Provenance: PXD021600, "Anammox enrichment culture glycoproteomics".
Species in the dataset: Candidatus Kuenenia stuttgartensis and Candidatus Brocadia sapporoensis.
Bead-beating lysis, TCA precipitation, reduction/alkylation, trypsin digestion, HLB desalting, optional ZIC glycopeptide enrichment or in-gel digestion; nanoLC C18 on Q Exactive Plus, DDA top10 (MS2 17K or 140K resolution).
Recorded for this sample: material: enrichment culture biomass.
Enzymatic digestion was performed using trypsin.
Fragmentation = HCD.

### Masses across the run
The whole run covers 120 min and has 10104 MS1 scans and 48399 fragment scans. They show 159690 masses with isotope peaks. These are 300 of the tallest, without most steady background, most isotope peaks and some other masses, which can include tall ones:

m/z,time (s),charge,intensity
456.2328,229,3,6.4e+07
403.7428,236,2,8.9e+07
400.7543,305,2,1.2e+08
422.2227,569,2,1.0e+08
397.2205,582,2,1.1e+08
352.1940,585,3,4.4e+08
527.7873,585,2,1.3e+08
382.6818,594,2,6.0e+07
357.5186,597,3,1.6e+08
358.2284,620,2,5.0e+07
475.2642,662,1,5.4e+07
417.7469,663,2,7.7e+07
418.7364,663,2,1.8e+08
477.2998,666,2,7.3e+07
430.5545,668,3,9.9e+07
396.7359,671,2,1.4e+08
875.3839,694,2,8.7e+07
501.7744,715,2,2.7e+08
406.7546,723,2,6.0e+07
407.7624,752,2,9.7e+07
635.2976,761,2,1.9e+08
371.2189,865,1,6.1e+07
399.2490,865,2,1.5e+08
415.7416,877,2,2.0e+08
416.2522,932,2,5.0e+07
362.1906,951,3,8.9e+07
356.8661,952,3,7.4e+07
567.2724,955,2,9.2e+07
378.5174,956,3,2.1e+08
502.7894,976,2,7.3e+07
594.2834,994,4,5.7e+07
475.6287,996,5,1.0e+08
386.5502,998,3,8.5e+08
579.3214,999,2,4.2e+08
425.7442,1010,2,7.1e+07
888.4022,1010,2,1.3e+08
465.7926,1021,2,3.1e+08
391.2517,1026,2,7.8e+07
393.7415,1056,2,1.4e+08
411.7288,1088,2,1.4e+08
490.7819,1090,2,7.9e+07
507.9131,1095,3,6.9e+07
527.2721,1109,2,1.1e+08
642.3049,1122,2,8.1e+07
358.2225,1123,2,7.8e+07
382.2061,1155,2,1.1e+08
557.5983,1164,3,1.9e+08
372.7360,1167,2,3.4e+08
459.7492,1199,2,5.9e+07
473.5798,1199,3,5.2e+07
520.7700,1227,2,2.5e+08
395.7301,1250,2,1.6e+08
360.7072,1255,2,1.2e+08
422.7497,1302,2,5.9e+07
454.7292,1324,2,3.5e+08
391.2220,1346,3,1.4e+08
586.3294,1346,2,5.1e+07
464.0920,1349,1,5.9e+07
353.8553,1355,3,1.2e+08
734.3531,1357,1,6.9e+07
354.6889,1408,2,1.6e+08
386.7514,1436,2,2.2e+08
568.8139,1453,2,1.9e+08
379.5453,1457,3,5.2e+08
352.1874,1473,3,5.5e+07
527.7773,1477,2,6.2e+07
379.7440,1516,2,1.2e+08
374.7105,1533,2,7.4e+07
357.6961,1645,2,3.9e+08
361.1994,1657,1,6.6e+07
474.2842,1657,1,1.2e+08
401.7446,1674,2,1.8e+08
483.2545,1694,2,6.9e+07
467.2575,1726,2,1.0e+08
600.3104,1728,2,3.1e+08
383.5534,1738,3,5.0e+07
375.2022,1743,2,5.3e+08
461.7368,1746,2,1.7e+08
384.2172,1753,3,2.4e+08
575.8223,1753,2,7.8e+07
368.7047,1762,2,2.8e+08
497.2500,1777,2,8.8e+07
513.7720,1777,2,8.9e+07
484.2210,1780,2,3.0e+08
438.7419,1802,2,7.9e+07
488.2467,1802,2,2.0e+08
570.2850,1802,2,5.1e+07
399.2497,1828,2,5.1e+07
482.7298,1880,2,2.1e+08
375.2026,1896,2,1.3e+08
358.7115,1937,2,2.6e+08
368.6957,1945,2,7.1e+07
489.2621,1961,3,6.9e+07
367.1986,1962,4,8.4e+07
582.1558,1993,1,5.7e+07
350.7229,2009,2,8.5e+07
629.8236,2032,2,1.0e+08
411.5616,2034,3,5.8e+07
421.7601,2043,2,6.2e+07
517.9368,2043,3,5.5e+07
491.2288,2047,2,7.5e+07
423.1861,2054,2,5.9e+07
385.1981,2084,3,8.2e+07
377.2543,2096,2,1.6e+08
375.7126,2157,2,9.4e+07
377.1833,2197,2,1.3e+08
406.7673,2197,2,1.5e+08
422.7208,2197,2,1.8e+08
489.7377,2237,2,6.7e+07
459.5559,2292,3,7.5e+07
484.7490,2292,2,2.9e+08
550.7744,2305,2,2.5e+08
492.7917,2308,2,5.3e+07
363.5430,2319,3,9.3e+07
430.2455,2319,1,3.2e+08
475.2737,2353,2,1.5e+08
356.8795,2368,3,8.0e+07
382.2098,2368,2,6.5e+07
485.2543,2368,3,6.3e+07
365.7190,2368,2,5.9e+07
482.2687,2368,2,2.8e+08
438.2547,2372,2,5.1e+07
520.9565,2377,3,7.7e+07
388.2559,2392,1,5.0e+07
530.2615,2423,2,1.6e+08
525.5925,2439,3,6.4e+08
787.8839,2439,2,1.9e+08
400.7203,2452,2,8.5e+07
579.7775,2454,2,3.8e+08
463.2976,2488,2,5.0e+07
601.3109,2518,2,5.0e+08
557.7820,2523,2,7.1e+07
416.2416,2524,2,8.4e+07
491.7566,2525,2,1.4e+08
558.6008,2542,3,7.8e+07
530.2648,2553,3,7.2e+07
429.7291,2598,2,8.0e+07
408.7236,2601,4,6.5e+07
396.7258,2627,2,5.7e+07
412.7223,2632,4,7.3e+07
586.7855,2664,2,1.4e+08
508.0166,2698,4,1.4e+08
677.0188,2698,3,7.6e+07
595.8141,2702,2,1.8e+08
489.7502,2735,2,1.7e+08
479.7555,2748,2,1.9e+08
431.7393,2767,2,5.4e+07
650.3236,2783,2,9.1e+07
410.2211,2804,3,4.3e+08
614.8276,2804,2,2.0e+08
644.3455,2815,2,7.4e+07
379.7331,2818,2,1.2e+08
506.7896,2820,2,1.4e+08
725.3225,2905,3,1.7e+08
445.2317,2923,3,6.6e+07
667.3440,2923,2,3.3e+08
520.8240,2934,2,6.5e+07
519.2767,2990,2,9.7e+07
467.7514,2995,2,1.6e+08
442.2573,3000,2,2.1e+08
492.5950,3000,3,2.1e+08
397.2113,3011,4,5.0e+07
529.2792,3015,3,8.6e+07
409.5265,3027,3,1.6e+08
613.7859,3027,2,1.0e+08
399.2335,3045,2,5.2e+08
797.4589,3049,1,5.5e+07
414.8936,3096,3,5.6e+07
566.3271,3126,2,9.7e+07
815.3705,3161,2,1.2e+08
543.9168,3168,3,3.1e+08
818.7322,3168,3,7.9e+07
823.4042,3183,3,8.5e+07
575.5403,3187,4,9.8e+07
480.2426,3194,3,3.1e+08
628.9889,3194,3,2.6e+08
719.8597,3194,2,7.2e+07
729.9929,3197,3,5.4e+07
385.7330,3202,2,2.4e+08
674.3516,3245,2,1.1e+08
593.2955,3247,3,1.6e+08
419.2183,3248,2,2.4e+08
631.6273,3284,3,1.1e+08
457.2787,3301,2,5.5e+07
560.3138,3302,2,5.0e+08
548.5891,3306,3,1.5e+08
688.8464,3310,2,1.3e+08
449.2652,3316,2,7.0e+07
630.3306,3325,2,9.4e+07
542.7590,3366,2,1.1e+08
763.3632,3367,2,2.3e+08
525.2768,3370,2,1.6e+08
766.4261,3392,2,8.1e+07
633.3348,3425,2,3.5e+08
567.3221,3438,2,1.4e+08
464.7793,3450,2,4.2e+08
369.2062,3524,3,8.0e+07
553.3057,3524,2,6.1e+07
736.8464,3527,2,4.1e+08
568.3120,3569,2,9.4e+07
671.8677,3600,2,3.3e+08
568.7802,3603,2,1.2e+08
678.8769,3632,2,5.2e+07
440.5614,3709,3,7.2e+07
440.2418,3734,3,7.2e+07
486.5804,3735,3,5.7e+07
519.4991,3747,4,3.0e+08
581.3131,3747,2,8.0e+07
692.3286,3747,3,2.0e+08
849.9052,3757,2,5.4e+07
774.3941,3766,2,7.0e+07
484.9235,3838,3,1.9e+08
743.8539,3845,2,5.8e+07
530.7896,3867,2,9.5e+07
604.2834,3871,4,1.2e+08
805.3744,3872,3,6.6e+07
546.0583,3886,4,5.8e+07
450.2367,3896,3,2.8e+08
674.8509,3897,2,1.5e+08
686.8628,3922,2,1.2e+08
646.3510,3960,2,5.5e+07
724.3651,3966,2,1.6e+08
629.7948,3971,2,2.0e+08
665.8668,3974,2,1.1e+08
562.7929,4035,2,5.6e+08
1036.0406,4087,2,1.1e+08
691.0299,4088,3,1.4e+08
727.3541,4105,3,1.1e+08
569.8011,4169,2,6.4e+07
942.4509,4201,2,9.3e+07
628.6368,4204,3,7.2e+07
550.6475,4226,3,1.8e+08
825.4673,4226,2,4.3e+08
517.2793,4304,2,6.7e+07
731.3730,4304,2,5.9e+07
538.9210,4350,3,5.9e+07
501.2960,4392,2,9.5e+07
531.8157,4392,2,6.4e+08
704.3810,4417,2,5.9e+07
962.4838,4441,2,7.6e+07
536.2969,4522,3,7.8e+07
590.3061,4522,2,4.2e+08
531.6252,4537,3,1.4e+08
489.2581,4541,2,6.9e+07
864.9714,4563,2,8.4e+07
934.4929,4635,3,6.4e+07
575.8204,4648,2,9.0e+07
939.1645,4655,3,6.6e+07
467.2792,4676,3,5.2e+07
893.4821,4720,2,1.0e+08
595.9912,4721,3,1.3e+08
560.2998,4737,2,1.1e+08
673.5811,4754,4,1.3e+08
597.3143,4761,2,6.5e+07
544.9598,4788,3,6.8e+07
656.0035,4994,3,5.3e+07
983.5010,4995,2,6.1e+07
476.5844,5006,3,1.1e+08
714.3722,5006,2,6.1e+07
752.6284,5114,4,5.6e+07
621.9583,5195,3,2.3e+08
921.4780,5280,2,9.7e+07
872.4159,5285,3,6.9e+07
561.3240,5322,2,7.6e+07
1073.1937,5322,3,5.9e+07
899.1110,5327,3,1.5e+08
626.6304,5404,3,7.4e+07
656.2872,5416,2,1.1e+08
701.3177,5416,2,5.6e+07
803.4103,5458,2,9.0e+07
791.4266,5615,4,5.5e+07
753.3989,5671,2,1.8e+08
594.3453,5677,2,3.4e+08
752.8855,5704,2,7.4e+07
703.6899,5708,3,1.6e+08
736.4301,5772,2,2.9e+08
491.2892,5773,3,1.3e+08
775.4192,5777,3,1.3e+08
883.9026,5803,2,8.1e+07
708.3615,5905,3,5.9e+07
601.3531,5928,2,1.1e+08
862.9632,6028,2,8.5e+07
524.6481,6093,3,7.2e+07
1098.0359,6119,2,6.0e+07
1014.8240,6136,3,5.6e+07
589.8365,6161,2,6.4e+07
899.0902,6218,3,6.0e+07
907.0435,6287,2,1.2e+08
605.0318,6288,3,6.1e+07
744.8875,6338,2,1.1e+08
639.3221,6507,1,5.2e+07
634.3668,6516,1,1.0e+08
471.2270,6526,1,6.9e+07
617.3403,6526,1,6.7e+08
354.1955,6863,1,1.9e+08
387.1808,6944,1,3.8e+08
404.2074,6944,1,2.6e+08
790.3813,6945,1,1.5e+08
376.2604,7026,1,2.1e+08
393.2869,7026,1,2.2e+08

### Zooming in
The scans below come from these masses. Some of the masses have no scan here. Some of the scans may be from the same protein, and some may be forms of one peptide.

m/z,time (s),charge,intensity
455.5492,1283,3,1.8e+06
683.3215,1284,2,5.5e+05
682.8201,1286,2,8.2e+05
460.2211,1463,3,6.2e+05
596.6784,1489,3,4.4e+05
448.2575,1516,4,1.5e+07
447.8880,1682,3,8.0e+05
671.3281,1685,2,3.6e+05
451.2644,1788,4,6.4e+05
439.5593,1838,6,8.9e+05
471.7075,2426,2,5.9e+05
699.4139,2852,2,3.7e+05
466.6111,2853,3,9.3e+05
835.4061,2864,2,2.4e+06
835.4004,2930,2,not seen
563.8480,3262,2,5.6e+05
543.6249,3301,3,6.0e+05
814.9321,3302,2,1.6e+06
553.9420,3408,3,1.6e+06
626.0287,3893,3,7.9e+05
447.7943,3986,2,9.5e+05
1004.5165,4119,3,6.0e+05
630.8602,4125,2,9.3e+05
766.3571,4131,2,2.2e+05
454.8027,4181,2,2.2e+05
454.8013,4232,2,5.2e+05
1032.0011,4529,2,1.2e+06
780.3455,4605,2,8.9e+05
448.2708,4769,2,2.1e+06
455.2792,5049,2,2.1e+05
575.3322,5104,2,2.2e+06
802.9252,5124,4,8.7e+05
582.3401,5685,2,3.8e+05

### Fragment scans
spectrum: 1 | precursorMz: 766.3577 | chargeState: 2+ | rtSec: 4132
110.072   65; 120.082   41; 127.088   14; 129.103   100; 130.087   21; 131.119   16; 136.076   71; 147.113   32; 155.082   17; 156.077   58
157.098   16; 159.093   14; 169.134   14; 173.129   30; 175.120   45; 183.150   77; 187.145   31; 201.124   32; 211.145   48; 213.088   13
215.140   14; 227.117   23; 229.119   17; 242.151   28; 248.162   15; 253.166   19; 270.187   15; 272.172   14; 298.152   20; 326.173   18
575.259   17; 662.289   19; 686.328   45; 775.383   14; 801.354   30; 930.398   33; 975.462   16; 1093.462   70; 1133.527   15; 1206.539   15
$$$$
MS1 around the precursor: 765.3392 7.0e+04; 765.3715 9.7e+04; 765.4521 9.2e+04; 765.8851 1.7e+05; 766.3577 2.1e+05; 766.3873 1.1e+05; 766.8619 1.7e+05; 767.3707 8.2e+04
Best candidate: IDPLYEDAYYNR
Posterior probability: 99%
Protein: Uncharacterized protein (kustc0695, Q1PW29, Kuenenia stuttgartiensis)
Ion assignments:
136.076	immonium Y
1093.462	y8
175.120	y1
686.328	y5
930.398	y7
201.124	a2
801.354	y6
326.173	b3
229.119	b2
1206.539	y9

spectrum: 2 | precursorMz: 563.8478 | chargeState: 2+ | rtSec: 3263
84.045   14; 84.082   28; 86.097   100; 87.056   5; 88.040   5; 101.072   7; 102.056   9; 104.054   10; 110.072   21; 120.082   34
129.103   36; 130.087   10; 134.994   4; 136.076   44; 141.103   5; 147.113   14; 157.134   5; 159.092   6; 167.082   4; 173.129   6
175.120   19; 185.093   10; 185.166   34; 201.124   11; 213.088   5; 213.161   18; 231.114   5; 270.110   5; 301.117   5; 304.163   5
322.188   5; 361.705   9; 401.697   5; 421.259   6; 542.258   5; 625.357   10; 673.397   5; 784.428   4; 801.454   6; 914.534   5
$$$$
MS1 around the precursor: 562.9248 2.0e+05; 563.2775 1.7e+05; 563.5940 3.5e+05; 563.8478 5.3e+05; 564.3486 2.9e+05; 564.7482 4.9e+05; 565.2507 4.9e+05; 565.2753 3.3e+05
Best candidate: LVIQDNAIIK
Posterior probability: 90%
Protein: SPOR domain-containing protein (KsCSTR_43070, Q1PX67, Kuenenia stuttgartiensis)
Ion assignments:
86.097	immonium L/I
129.103	y1-H2O
185.166	a2
84.082	immonium K-NH3
213.161	b2
84.045	immonium Q-NH3
147.113	y1
130.087	y1-NH3
101.072	immonium Q
801.454	y7
87.056	immonium N
88.040	immonium D
914.534	y8
673.397	y6
301.117	internal DNA
784.428	y7-NH3

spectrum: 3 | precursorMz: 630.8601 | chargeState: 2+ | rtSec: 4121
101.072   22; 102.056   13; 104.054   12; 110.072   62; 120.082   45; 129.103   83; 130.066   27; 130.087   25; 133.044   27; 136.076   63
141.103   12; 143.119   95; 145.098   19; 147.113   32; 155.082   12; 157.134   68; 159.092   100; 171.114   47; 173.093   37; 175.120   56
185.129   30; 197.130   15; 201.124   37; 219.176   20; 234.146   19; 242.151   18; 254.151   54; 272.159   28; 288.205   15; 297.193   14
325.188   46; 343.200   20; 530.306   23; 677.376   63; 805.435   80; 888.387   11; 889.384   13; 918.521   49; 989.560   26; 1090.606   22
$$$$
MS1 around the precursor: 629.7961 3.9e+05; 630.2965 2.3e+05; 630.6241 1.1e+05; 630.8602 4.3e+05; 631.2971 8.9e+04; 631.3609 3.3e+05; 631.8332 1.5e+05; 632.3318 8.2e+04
Best candidate: GITALQFNQLR
Posterior probability: 99%
Protein: Large ribosomal subunit protein uL10 (rplJ, Q1Q130, Kuenenia stuttgartiensis)
Ion assignments:
143.119	a2
805.435	y6
157.134	internal AL-CO
677.376	y5
175.120	y1
254.151	b3-H2O
918.521	y7
171.114	b2
325.188	b4-H2O
120.082	immonium F
173.093	internal TA
185.129	internal AL
272.159	b3
989.560	y8
530.306	y4
1090.606	y9
101.072	immonium Q
343.200	b4
145.098	internal TA-CO
242.151	internal LQ
288.205	y2
155.082	internal TA-H2O

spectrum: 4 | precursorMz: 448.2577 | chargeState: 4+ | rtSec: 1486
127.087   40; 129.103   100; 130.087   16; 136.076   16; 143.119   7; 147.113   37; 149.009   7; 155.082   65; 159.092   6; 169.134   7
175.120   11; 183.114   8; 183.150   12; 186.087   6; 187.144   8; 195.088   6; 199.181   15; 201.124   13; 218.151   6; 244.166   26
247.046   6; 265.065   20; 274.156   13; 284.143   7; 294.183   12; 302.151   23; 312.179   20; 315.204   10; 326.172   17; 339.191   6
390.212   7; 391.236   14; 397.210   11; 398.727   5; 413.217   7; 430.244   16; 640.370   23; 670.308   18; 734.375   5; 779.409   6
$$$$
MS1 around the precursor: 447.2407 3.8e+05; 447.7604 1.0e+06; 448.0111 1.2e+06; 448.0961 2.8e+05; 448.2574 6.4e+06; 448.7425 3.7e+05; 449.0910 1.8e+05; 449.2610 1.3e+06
Best candidate: KTQHGGIGQ[Deamidated]LKPIDAPK at M+1
Posterior probability: 60%
Close rivals: KTQHGGIGQLKPIDAPK at M+2, probability 10%; KTQ[Deamidated]HGGIGQLKPIDAPK at M+1, probability 5%
Protein: SPOR domain-containing protein (KsCSTR_43070, Q1PX67, Kuenenia stuttgartiensis), if the peptide is right
Ion assignments (first sequence):
129.103	y1-H2O
147.113	y1
244.166	y2
640.370	y6
326.172	internal PID
130.087	y1-NH3
397.210	internal PIDA
315.204	y3
390.212	b8++

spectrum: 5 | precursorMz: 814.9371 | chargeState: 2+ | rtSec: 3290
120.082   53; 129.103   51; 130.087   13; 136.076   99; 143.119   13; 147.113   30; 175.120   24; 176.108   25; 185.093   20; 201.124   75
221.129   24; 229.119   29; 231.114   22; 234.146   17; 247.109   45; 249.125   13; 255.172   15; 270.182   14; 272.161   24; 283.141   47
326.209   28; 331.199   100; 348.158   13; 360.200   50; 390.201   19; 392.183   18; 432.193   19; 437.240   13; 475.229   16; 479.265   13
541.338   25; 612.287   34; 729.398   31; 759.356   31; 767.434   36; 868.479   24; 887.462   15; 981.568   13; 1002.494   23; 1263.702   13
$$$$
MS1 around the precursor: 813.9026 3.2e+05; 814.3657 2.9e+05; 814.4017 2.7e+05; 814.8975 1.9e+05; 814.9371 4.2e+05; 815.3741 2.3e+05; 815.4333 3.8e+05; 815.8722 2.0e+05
Best candidate: YTTPGQITPEPIPSK
Posterior probability: 99%
Protein: SPOR domain-containing protein (KsCSTR_43070, Q1PX67, Kuenenia stuttgartiensis)
Ion assignments:
331.199	y3
136.076	immonium Y
129.103	y1-H2O
283.141	internal PGQ
247.109	b2-H2O
767.434	y7
147.113	y1
541.338	y5
868.479	y8
234.146	y2
130.087	y1-NH3
981.568	y9
348.158	b3-H2O
437.240	internal PEPI
1263.702	y12

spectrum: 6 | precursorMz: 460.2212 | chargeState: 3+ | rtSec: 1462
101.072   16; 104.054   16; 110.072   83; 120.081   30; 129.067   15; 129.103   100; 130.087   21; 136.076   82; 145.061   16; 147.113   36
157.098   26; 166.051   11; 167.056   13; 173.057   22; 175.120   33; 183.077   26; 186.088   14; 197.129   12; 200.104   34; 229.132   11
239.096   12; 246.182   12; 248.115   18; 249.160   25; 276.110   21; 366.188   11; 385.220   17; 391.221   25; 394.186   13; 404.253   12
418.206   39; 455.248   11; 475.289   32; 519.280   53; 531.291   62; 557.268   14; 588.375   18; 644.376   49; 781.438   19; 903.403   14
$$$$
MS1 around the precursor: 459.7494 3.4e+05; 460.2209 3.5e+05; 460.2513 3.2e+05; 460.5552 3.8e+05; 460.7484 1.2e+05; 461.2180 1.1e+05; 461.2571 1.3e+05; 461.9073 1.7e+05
Best candidate: none found

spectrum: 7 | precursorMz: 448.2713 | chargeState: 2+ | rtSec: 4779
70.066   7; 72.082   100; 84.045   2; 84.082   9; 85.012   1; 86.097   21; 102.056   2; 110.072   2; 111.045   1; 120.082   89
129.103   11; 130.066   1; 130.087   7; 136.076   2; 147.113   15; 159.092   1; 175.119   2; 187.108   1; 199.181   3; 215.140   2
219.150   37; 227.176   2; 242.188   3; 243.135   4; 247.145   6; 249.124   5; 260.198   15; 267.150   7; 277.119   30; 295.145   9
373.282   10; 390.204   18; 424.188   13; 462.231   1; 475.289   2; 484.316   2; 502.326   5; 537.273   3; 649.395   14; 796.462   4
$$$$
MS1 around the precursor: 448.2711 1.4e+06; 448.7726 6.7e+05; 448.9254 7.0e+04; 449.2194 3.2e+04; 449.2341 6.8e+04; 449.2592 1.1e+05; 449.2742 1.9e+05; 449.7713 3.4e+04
Best candidate: VFFELLK
Posterior probability: 99%
Protein: SPOR domain-containing protein (KsCSTR_43070, Q1PX67, Kuenenia stuttgartiensis)
Ion assignments:
72.082	immonium V
120.082	immonium F
219.150	a2
277.119	internal FE
86.097	immonium L/I
390.204	internal FEL
147.113	y1
260.198	y2
649.395	y5
424.188	internal FFE
129.103	y1-H2O
373.282	y3
295.145	internal FF
84.082	immonium K-NH3
267.150	internal FF-CO
130.087	y1-NH3
247.145	b2
502.326	y4
249.124	internal FE-CO
796.462	y6
243.135	internal EL
537.273	internal FFEL
199.181	internal LL-CO
242.188	y2-H2O
484.316	y4-H2O
227.176	internal LL
102.056	immonium E
215.140	internal EL-CO
84.045	immonium E-H2O

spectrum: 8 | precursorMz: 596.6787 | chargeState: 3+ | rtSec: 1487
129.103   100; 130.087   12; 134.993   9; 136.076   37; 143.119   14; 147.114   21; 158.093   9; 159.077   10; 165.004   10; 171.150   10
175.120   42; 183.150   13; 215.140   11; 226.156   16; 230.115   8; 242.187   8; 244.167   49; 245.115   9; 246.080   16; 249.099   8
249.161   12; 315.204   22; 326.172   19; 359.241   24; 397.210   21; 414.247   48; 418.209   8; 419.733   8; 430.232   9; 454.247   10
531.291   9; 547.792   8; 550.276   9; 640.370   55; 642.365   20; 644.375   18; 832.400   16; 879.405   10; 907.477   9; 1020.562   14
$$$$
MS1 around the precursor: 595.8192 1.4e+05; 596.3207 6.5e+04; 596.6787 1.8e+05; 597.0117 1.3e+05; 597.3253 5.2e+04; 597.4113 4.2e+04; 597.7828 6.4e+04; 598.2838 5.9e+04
Best candidate: KTQHGGIGQLKPIDAPK
Posterior probability: 90%
Protein: SPOR domain-containing protein (KsCSTR_43070, Q1PX67, Kuenenia stuttgartiensis)
Ion assignments:
129.103	y1-H2O
640.370	y6
244.167	y2
315.204	y3
147.114	y1
397.210	internal PIDA
326.172	internal PID
226.156	y2-H2O
1020.562	b10
130.087	y1-NH3
454.247	b9++
907.477	b9
430.232	y4
Likely co-fragmented peptide: TGAYRPADLAR/2 at m/z 595.82, with b2 159.077, y1 175.120, b3 230.115, y3 359.241, y6 642.365, b8 832.400

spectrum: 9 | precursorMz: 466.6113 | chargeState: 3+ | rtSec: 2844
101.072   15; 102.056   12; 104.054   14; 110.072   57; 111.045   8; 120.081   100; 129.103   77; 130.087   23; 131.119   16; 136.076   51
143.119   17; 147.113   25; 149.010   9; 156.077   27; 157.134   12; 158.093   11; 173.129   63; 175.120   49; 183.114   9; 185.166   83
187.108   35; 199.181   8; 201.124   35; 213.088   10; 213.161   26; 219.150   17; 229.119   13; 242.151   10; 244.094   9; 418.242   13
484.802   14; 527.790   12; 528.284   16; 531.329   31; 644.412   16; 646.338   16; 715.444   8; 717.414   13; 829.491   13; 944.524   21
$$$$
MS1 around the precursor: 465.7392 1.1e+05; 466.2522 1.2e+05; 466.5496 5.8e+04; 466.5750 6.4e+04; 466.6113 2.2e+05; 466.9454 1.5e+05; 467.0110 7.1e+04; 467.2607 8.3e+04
Against scan 2, the neutral mass is about 271.13 Da heavier. Recurring here: that scan's b2. Moved by the same mass: that scan's y1 to 418.242 (y3 here), y6 to 944.524 (y8 here).
Best candidate: LVIQDNAIIKDR
Posterior probability: 99%
Protein: SPOR domain-containing protein (KsCSTR_43070, Q1PX67, Kuenenia stuttgartiensis)
Ion assignments:
185.166	a2
175.120	y1
531.329	y4
213.161	b2
944.524	y8
644.412	y5
528.284	y9-NH3++
101.072	immonium Q
829.491	y7
418.242	y3
527.790	y9-H2O++
158.093	y1-NH3
715.444	y6

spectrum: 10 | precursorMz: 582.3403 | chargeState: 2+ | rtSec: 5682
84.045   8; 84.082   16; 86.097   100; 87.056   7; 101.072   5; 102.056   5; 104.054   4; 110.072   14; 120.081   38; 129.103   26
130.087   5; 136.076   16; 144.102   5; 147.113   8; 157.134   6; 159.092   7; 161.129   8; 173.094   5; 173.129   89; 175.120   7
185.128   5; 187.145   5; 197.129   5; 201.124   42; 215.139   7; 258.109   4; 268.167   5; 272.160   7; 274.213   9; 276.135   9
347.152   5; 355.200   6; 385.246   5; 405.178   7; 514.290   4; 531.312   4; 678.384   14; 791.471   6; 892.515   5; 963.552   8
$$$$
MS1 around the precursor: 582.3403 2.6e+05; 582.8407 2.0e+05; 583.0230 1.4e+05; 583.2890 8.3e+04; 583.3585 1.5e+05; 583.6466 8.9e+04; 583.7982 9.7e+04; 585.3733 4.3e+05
Best candidate: SLATIFQE[Methyl]IK
Posterior probability: 60%
Protein: Large ribosomal subunit protein uL10 (rplJ, Q1Q130, Kuenenia stuttgartiensis), if the peptide is right
Ion assignments:
86.097	immonium L/I
173.129	a2
201.124	b2
120.081	immonium F
129.103	y1-H2O
84.082	immonium K-NH3
678.384	y5
276.135	internal FQ
147.113	y1
84.045	immonium Q-NH3
963.552	y8
272.160	b3
215.139	internal TI
355.200	b4-H2O
791.471	y6
157.134	internal LA-CO
173.094	internal AT
892.515	y7
101.072	immonium Q
385.246	y3-H2O
197.129	internal TI-H2O
130.087	y1-NH3
185.128	internal LA
187.145	internal TI-CO
514.290	y4-NH3
531.312	y4

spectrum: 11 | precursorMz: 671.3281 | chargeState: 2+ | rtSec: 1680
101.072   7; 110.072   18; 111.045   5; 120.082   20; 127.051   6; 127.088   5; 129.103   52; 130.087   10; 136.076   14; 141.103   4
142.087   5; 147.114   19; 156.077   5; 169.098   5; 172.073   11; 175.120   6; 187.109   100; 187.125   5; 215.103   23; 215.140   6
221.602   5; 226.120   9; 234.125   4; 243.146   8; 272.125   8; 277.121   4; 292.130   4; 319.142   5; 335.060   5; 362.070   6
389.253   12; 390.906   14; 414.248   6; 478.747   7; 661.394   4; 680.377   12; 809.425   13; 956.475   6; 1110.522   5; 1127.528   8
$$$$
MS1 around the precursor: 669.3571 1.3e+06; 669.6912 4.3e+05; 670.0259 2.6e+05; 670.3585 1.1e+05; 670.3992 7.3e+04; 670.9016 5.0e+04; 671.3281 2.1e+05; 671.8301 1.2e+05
Best candidate: DVGNFEYQNKK
Posterior probability: 99%
Protein: SPOR domain-containing protein (KsCSTR_43070, Q1PX67, Kuenenia stuttgartiensis)
Ion assignments:
187.109	a2
129.103	y1-H2O
215.103	b2
120.082	immonium F
147.114	y1
136.076	immonium Y
809.425	y6
680.377	y5
389.253	y3
172.073	internal GN
130.087	y1-NH3
272.125	b3
243.146	internal NK
101.072	immonium Q
478.747	y7++
956.475	y7
319.142	internal GNF
1110.522	y9-NH3
277.121	internal FE
292.130	internal YQ

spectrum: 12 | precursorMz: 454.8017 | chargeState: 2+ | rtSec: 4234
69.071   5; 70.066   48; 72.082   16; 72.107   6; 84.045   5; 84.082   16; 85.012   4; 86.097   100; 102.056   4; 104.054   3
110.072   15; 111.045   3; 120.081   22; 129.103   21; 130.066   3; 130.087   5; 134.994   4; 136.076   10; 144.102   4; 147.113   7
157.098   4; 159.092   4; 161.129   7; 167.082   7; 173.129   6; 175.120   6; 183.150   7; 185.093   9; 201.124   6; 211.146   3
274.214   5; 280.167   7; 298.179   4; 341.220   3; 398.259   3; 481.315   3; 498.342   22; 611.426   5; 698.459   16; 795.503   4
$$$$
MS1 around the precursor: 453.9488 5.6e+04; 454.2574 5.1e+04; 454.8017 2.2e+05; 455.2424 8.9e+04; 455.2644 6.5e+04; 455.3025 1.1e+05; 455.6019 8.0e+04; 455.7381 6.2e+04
Best candidate: none found

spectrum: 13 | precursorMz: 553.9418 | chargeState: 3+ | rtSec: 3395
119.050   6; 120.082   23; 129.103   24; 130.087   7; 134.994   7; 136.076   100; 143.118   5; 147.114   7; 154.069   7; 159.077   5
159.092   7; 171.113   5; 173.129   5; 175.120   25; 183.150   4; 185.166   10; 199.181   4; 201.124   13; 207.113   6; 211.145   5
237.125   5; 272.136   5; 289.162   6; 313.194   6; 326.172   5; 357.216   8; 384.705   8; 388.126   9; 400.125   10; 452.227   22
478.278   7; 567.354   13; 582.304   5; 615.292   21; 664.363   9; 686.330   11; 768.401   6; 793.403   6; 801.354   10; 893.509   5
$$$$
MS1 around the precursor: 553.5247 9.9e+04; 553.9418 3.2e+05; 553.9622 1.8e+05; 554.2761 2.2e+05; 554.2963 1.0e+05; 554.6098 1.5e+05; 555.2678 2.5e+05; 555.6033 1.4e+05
Against scan 1, the neutral mass is about 128.10 Da heavier. The peaks in common include that scan's y1, y5 and y6. Moved by the same mass: that scan's b2 to 357.216 (b3 here).
Best candidate: KIDPLYEDAYYNR
Posterior probability: 99%
Protein: Uncharacterized protein (kustc0695, Q1PW29, Kuenenia stuttgartiensis)
Ion assignments:
136.076	immonium Y
175.120	y1
452.227	y3
615.292	y4
567.354	b5
686.330	y5
801.354	y6
357.216	b3
289.162	y2
211.145	internal PL
326.172	internal IDP
272.136	y2-NH3
183.150	internal PL-CO

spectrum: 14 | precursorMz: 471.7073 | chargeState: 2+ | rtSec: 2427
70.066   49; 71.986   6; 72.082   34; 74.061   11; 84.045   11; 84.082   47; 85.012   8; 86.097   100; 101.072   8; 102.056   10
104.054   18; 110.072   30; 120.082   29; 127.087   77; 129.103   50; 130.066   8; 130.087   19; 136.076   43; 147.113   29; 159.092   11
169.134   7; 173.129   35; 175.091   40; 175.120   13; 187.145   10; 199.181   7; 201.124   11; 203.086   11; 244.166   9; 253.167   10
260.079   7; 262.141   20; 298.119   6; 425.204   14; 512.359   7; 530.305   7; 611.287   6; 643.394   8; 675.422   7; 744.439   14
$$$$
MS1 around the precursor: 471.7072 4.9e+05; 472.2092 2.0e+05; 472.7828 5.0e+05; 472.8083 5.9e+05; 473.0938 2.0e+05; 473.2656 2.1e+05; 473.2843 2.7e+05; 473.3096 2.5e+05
Best candidate: AMEWYDK
Posterior probability: 99%
Protein: Uncharacterized protein (kustc0695, Q1PW29, Kuenenia stuttgartiensis)
Ion assignments:
129.103	y1-H2O
84.082	immonium K-NH3
136.076	immonium Y
175.091	a2
147.113	y1
262.141	y2
130.087	y1-NH3
104.054	immonium M
425.204	y3
84.045	immonium E-H2O
159.092	immonium W
203.086	b2
102.056	immonium E
611.287	y4

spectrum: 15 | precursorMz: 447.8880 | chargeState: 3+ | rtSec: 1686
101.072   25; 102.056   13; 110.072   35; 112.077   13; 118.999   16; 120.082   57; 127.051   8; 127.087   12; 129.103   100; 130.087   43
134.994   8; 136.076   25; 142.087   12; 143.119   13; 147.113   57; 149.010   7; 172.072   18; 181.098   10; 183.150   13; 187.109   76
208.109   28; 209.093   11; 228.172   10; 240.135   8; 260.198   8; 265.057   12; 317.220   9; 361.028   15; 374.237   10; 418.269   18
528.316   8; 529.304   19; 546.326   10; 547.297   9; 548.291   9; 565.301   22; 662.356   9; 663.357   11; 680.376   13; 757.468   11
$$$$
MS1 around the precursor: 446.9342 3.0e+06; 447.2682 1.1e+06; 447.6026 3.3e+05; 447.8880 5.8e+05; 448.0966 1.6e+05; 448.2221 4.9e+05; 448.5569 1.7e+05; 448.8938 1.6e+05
Best candidate: DVGNFEYQNKK
Posterior probability: 60%
Protein: SPOR domain-containing protein (KsCSTR_43070, Q1PX67, Kuenenia stuttgartiensis), if the peptide is right
Ion assignments:
129.103	y1-H2O
187.109	a2
147.113	y1
120.082	immonium F
130.087	y1-NH3
136.076	immonium Y
101.072	immonium Q
680.376	y5
102.056	immonium E
663.357	y5-NH3

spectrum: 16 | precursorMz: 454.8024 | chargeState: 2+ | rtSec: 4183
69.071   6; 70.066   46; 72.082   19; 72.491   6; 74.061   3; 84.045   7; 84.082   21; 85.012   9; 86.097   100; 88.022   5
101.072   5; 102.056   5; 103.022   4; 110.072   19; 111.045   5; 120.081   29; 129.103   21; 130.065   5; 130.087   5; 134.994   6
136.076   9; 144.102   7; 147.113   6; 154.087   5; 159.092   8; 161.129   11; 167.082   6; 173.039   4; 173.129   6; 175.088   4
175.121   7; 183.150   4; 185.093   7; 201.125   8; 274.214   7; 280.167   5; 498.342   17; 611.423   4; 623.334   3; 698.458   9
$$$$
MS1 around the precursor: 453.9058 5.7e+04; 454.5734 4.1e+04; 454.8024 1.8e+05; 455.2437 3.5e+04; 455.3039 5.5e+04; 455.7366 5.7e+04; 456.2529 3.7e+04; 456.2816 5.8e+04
Best candidate: unknown

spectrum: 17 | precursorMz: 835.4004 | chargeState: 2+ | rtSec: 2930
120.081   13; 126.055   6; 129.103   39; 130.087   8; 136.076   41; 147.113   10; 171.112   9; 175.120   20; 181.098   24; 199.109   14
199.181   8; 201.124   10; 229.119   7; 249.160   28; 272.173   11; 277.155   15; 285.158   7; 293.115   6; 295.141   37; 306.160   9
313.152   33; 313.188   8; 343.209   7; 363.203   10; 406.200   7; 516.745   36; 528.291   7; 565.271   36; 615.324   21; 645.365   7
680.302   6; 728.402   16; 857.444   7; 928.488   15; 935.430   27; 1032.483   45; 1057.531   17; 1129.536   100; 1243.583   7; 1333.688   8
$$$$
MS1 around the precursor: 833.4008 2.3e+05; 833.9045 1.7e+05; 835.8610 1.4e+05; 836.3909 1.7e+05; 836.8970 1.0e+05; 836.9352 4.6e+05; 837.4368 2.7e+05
Best candidate: DLPTNPPPASASSEMR
Posterior probability: 99%
Protein: SPOR domain-containing protein (KsCSTR_43070, Q1PX67, Kuenenia stuttgartiensis)
Ion assignments:
1129.536	y11
1032.483	y10
295.141	internal PTN-H2O
516.745	y10++
565.271	y11++
313.152	internal PTN
935.430	y9
181.098	internal PT-H2O
175.120	y1
199.109	internal PT
363.203	internal PPPA
201.124	a2
171.112	internal PT-CO
306.160	y2
1243.583	y12
229.119	b2
680.302	y6

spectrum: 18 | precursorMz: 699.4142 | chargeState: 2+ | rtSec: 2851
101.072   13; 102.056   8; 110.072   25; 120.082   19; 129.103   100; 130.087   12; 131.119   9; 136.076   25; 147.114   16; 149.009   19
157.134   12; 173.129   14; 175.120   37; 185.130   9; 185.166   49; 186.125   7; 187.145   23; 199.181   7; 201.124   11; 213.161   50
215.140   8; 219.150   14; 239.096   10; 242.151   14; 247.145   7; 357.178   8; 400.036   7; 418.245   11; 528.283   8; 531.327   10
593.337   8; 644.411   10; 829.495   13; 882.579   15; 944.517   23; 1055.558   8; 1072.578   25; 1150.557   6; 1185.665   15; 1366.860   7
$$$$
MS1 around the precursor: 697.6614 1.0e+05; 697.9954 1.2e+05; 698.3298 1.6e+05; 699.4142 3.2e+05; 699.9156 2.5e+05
The same neutral mass as scan 9, in a different charge state and at about the same time. Recurring here: scan 9's b2, y1, y3, y4, y5, y7 and y8.
Best candidate: LVIQDNAIIKDR
Posterior probability: 99%
Protein: SPOR domain-containing protein (KsCSTR_43070, Q1PX67, Kuenenia stuttgartiensis)
Ion assignments:
213.161	b2
185.166	a2
175.120	y1
1072.578	y9
944.517	y8
1185.665	y10
101.072	immonium Q
829.495	y7
418.245	y3
531.327	y4
644.411	y5
1055.558	y9-NH3
593.337	y10++
528.283	y9-NH3++
357.178	internal IQD

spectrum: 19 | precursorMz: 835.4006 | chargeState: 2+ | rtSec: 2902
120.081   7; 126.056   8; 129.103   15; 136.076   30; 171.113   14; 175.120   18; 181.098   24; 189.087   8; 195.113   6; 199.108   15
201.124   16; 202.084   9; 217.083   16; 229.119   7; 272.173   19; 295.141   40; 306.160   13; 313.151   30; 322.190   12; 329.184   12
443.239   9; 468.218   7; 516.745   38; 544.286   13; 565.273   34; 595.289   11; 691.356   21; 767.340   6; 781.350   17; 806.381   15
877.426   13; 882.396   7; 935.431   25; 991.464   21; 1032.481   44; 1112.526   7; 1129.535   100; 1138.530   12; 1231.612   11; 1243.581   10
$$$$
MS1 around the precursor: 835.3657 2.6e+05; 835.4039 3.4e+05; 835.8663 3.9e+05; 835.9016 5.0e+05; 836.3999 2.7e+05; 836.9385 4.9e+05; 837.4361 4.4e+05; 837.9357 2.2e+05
Same precursor as scan 17 and at about the same time. The peaks in common include that scan's y1, y2, y9, y10, y10++, y11, y11++ and y12.
Best candidate: DLPTNPPPASASSEMR
Posterior probability: 99%
Protein: SPOR domain-containing protein (KsCSTR_43070, Q1PX67, Kuenenia stuttgartiensis)
Ion assignments:
1129.535	y11
1032.481	y10
295.141	internal PTN-H2O
516.745	y10++
565.273	y11++
313.151	internal PTN
935.431	y9
181.098	internal PT-H2O
175.120	y1
217.083	internal SE
201.124	a2
199.108	internal PT
171.113	internal PT-CO
306.160	y2
1243.581	y12
189.087	internal SE-CO
229.119	b2
468.218	y9++
195.113	internal PP
767.340	y7

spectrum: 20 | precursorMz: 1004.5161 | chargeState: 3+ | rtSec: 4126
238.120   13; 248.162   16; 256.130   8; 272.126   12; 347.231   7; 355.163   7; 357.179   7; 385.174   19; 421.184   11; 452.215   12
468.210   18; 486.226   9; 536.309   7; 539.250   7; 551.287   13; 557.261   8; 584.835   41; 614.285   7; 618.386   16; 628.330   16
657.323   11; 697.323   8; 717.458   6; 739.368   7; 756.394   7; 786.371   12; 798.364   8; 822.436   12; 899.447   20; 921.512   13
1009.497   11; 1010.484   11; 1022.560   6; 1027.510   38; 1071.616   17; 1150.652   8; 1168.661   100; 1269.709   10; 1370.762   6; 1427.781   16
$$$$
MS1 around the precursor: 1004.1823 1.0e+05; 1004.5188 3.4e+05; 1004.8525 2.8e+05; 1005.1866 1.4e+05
Best candidate: DGVQKEELQPSAETAGTTPPQEVGTLVTK at M+1
Posterior probability: 99%
Protein: SPOR domain-containing protein (KsCSTR_43070, Q1PX67, Kuenenia stuttgartiensis)
Ion assignments:
1168.661	y11
584.835	y11++
1027.510	b9
899.447	b8
385.174	b7-NH3++
1071.616	y10
1427.781	y14
248.162	y2
618.386	y6
551.287	internal PPQEV
452.215	internal PPQE
786.371	b7
272.126	b3
657.323	b6
1010.484	b9-NH3
1009.497	b9-H2O
1269.709	y12
486.226	internal PSAET
256.130	b5-NH3++
1150.652	y11-H2O
557.261	internal PSAETA
355.163	internal PQE
536.309	y10++
347.231	y3
357.179	internal QEV
1370.762	y13
717.458	y7

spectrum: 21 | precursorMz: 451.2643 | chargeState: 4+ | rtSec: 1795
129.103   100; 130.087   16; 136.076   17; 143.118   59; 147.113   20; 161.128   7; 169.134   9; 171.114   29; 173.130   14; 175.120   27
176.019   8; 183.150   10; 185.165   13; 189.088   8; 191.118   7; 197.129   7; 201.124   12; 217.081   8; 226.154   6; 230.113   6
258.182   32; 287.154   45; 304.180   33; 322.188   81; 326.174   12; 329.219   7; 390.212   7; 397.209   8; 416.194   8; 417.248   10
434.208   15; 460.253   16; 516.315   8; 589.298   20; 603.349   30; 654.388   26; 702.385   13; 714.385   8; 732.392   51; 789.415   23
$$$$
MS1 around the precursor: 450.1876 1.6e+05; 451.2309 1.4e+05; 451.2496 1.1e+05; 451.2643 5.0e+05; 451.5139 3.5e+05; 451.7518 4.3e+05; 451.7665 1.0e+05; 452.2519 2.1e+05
Best candidate: none found

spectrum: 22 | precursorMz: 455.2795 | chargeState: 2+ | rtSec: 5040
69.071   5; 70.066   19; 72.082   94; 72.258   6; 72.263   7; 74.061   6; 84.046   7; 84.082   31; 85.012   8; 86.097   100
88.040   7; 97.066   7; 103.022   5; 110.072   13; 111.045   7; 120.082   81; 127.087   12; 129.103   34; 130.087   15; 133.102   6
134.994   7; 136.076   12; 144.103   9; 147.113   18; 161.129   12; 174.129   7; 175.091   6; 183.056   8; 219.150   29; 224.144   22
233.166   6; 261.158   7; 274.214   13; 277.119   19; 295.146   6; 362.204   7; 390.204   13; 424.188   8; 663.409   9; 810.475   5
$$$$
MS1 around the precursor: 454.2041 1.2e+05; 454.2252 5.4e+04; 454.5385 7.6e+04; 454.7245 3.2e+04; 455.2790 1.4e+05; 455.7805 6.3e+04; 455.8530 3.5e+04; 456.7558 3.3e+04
Best candidate: VFFE[Methyl]LLK
Posterior probability: 25%
Protein: SPOR domain-containing protein (KsCSTR_43070, Q1PX67, Kuenenia stuttgartiensis), if the peptide is right
Ion assignments:
86.097	immonium L/I
72.082	immonium V
120.082	immonium F
129.103	y1-H2O
84.082	immonium K-NH3
219.150	a2
147.113	y1
130.087	y1-NH3
663.409	y5
295.146	internal FF
810.475	y6

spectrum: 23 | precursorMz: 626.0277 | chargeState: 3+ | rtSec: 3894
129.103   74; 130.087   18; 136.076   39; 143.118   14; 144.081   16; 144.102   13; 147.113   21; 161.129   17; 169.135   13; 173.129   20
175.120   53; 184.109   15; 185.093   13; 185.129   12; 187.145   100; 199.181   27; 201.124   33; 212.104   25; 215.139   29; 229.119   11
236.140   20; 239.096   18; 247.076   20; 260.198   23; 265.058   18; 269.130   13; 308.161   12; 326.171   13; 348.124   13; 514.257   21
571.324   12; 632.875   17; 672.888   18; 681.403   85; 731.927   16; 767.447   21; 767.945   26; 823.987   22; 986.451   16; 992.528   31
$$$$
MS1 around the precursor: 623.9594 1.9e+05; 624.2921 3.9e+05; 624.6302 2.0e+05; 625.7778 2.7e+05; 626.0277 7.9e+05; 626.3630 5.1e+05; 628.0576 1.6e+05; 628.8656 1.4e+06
Best candidate: QTIATPPAPLRDEVVLR
Posterior probability: 90%
Protein: SPOR domain-containing protein (KsCSTR_43070, Q1PX67, Kuenenia stuttgartiensis)
Ion assignments:
681.403	y12++
175.120	y1
767.945	y14++ M+1
212.104	b2-H2O
823.987	y15++
767.447	y14++
672.888	y12-NH3++
632.875	y11++
731.927	y13++
326.171	b3-NH3

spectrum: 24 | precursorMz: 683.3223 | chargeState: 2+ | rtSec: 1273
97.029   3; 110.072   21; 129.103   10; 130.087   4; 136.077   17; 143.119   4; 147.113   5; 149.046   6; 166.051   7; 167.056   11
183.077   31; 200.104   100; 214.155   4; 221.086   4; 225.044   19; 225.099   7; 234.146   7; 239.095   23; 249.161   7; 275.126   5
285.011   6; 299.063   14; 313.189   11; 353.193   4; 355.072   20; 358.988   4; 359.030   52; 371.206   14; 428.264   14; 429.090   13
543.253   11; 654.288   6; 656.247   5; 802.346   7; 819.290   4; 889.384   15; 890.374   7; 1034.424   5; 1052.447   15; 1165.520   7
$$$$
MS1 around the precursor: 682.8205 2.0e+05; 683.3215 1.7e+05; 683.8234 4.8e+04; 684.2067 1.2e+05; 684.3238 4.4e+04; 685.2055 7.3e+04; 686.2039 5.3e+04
Best candidate: AQIYSMQGDHSK at M+1
Posterior probability: 99%
Protein: Uncharacterized protein (kustc0695, Q1PW29, Kuenenia stuttgartiensis)
Ion assignments:
200.104	b2
183.077	b2-NH3
110.072	immonium H
136.077	immonium Y
1052.447	y9
889.384	y8
371.206	y3
313.189	b3
543.253	y5
129.103	y1-H2O
234.146	y2
225.099	internal HS
802.346	y7
1165.520	y10
654.288	y6-NH3
147.113	y1
130.087	y1-NH3
353.193	y3-H2O

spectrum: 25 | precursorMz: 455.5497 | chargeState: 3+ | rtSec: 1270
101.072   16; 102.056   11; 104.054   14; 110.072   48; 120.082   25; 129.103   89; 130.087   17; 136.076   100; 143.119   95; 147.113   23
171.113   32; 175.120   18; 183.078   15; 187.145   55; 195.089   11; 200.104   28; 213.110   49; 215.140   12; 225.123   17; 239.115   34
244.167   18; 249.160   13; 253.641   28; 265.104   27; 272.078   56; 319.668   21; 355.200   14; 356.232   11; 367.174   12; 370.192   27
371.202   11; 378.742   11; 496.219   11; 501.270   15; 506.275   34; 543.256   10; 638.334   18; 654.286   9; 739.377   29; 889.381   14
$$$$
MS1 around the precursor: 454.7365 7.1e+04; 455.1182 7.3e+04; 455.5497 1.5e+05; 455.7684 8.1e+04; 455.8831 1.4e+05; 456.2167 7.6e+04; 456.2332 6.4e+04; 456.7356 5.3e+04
Best candidate: AQIYSMQGDHSK
Posterior probability: 90%
Protein: Uncharacterized protein (kustc0695, Q1PW29, Kuenenia stuttgartiensis)
Ion assignments:
136.076	immonium Y
129.103	y1-H2O
110.072	immonium H
200.104	b2
147.113	y1
130.087	y1-NH3
101.072	immonium Q
183.078	b2-NH3
889.381	y8
104.054	immonium M
371.202	y3
543.256	y5
654.286	y6-NH3

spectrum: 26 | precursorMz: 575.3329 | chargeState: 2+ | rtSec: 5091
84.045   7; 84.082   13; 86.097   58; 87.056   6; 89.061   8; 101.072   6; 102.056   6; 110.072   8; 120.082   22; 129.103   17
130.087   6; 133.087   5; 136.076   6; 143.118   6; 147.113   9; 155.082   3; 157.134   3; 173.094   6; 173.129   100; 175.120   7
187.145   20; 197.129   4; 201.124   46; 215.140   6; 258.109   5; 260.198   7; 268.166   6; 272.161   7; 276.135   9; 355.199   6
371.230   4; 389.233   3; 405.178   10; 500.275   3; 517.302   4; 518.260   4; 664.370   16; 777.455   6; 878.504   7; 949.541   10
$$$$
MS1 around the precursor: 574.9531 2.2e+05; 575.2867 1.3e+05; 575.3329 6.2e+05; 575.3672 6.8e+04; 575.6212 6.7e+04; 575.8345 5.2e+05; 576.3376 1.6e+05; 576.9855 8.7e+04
Best candidate: SLATIFQEIK
Posterior probability: 99%
Protein: Large ribosomal subunit protein uL10 (rplJ, Q1Q130, Kuenenia stuttgartiensis)
Ion assignments:
173.129	a2
86.097	immonium L/I
201.124	b2
120.082	immonium F
187.145	internal TI-CO
129.103	y1-H2O
664.370	y5
84.082	immonium K-NH3
949.541	y8
405.178	internal FQE
147.113	y1
276.135	internal FQ
260.198	y2
272.161	b3
84.045	immonium E-H2O
878.504	y7
215.140	internal TI
173.094	internal AT
130.087	y1-NH3
101.072	immonium Q
777.455	y6
355.199	b4-H2O
102.056	immonium E
258.109	internal QE
517.302	y4
371.230	y3-H2O
518.260	internal IFQE
197.129	internal TI-H2O
500.275	y4-NH3
155.082	internal AT-H2O

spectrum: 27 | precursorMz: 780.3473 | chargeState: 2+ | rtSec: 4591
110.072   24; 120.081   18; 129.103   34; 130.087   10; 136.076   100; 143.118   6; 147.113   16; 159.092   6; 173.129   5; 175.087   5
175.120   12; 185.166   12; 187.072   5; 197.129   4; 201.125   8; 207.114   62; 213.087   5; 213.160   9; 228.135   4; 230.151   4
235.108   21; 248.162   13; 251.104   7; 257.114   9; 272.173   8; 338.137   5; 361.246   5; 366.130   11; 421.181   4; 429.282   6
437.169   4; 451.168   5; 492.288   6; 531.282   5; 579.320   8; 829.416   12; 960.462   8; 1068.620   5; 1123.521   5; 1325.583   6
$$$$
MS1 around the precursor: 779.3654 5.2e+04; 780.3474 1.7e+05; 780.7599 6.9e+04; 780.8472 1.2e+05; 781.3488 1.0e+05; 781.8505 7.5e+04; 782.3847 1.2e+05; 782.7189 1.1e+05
Best candidate: AYSDYMSYSMITK
Posterior probability: 99%
Protein: Uncharacterized protein (kustc0695, Q1PW29, Kuenenia stuttgartiensis)
Ion assignments:
136.076	immonium Y
207.114	a2
129.103	y1-H2O
235.108	b2
147.113	y1
248.162	y2
829.416	y7
366.130	internal YSD
130.087	y1-NH3
960.462	y8
579.320	y5
251.104	internal YS
1325.583	y11
492.288	y4
338.137	internal SYS
361.246	y3
1123.521	y9
230.151	y2-H2O
437.169	b4

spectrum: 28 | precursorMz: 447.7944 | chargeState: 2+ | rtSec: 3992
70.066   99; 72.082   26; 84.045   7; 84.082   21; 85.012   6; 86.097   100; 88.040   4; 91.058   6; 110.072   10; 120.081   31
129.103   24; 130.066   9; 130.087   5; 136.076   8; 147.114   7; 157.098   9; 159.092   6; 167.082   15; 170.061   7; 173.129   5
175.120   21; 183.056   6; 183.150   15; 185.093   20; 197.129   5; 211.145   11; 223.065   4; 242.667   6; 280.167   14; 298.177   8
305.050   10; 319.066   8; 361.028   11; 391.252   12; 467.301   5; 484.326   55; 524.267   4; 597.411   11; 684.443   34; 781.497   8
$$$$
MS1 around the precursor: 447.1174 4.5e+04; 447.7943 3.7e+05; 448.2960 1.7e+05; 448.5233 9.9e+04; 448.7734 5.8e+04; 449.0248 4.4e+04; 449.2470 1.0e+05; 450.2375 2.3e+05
Best candidate: LPSLPVLR
Posterior probability: 99%
Protein: Large ribosomal subunit protein uL10 (rplJ, Q1Q130, Kuenenia stuttgartiensis)
Ion assignments:
86.097	immonium L/I
70.066	immonium P
484.326	y4
684.443	y6
72.082	immonium V
175.120	y1
185.093	internal PS
183.150	a2
167.082	internal PS-H2O
280.167	b3-H2O
391.252	y7++
597.411	y5
211.145	b2
157.098	internal PS-CO
298.177	b3
781.497	y7
242.667	y4++
197.129	internal PV
467.301	y4-NH3

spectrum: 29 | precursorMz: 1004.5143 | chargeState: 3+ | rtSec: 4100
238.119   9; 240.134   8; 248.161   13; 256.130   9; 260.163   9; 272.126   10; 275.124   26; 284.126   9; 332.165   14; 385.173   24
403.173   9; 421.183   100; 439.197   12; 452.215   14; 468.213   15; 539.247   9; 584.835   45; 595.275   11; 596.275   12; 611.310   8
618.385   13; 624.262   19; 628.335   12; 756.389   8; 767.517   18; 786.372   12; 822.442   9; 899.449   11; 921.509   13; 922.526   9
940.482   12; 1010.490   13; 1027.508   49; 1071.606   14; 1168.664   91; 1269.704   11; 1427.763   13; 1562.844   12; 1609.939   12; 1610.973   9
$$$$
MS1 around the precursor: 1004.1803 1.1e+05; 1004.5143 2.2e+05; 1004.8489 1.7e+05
Best candidate: DGVQKEELQPSAETAGTTPPQEVGTLVTK at M+1
Posterior probability: 90%
Protein: SPOR domain-containing protein (KsCSTR_43070, Q1PX67, Kuenenia stuttgartiensis)
Ion assignments:
1168.664	y11
1027.508	b9
584.835	y11++
385.173	b7-NH3++
1071.606	y10
452.215	internal PPQE
1010.490	b9-NH3
618.385	y6
248.161	y2
1427.763	y14
786.372	b7
899.449	b8
1269.704	y12
272.126	b3
256.130	b5-NH3++

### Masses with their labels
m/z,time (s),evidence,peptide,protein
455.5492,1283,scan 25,AQIYSMQGDHSK,Uncharacterized protein (Q1PW29)
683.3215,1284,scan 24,AQIYSMQGDHSK at M+1,Uncharacterized protein (Q1PW29)
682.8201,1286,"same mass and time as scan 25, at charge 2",AQIYSMQGDHSK,Uncharacterized protein (Q1PW29)
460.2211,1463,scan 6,unknown,-
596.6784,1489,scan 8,KTQHGGIGQLKPIDAPK,SPOR domain-containing protein (Q1PX67)
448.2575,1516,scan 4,KTQHGGIGQ[Deamidated]LKPIDAPK at M+1 (uncertain),"SPOR domain-containing protein (Q1PX67), if the peptide is right"
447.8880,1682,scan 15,DVGNFEYQNKK (uncertain),"SPOR domain-containing protein (Q1PX67), if the peptide is right"
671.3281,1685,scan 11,DVGNFEYQNKK,SPOR domain-containing protein (Q1PX67)
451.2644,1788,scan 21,unknown,-
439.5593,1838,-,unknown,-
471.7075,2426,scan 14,AMEWYDK,Uncharacterized protein (Q1PW29)
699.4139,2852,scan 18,LVIQDNAIIKDR,SPOR domain-containing protein (Q1PX67)
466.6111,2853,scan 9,LVIQDNAIIKDR,SPOR domain-containing protein (Q1PX67)
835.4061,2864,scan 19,DLPTNPPPASASSEMR,SPOR domain-containing protein (Q1PX67)
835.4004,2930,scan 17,DLPTNPPPASASSEMR,SPOR domain-containing protein (Q1PX67)
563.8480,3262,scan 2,LVIQDNAIIK,SPOR domain-containing protein (Q1PX67)
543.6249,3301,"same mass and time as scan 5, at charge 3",YTTPGQITPEPIPSK,SPOR domain-containing protein (Q1PX67)
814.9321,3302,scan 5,YTTPGQITPEPIPSK,SPOR domain-containing protein (Q1PX67)
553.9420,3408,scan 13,KIDPLYEDAYYNR,Uncharacterized protein (Q1PW29)
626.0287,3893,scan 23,QTIATPPAPLRDEVVLR,SPOR domain-containing protein (Q1PX67)
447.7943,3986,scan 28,LPSLPVLR,rplJ
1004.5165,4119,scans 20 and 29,DGVQKEELQPSAETAGTTPPQEVGTLVTK at M+1,SPOR domain-containing protein (Q1PX67)
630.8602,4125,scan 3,GITALQFNQLR,rplJ
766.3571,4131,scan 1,IDPLYEDAYYNR,Uncharacterized protein (Q1PW29)
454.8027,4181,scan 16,unknown,-
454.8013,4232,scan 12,unknown,-
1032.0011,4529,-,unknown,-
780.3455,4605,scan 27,AYSDYMSYSMITK,Uncharacterized protein (Q1PW29)
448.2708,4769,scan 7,VFFELLK,SPOR domain-containing protein (Q1PX67)
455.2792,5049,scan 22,VFFE[Methyl]LLK (only a guess),"SPOR domain-containing protein (Q1PX67), if the peptide is right"
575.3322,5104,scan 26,SLATIFQEIK,rplJ
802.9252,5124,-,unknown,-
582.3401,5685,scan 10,SLATIFQE[Methyl]IK (uncertain),"rplJ, if the peptide is right"

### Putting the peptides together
- Scans 1, 13, 14, 24, 25 and 27: 5 peptides of Uncharacterized protein (kustc0695, Q1PW29, Kuenenia stuttgartiensis). These scans cover residues 345-351 and 355-392 of its 433 residues.
- Scans 2, 5, 7, 8, 9, 11, 17, 18, 19, 20, 23 and 29: 9 peptides of SPOR domain-containing protein (KsCSTR_43070, Q1PX67, Kuenenia stuttgartiensis). These scans cover residues 9-15, 21-49, 57-72, 102-133, 186-202, 223-234 and 297-307 of its 318 residues. Scans 4, 15 and 22 may belong here too.
- Scans 3, 26 and 28: 3 peptides of Large ribosomal subunit protein uL10 (rplJ, Q1Q130, Kuenenia stuttgartiensis). These scans cover residues 30-40, 127-134 and 158-167 of its 175 residues. Scan 10 may belong here too.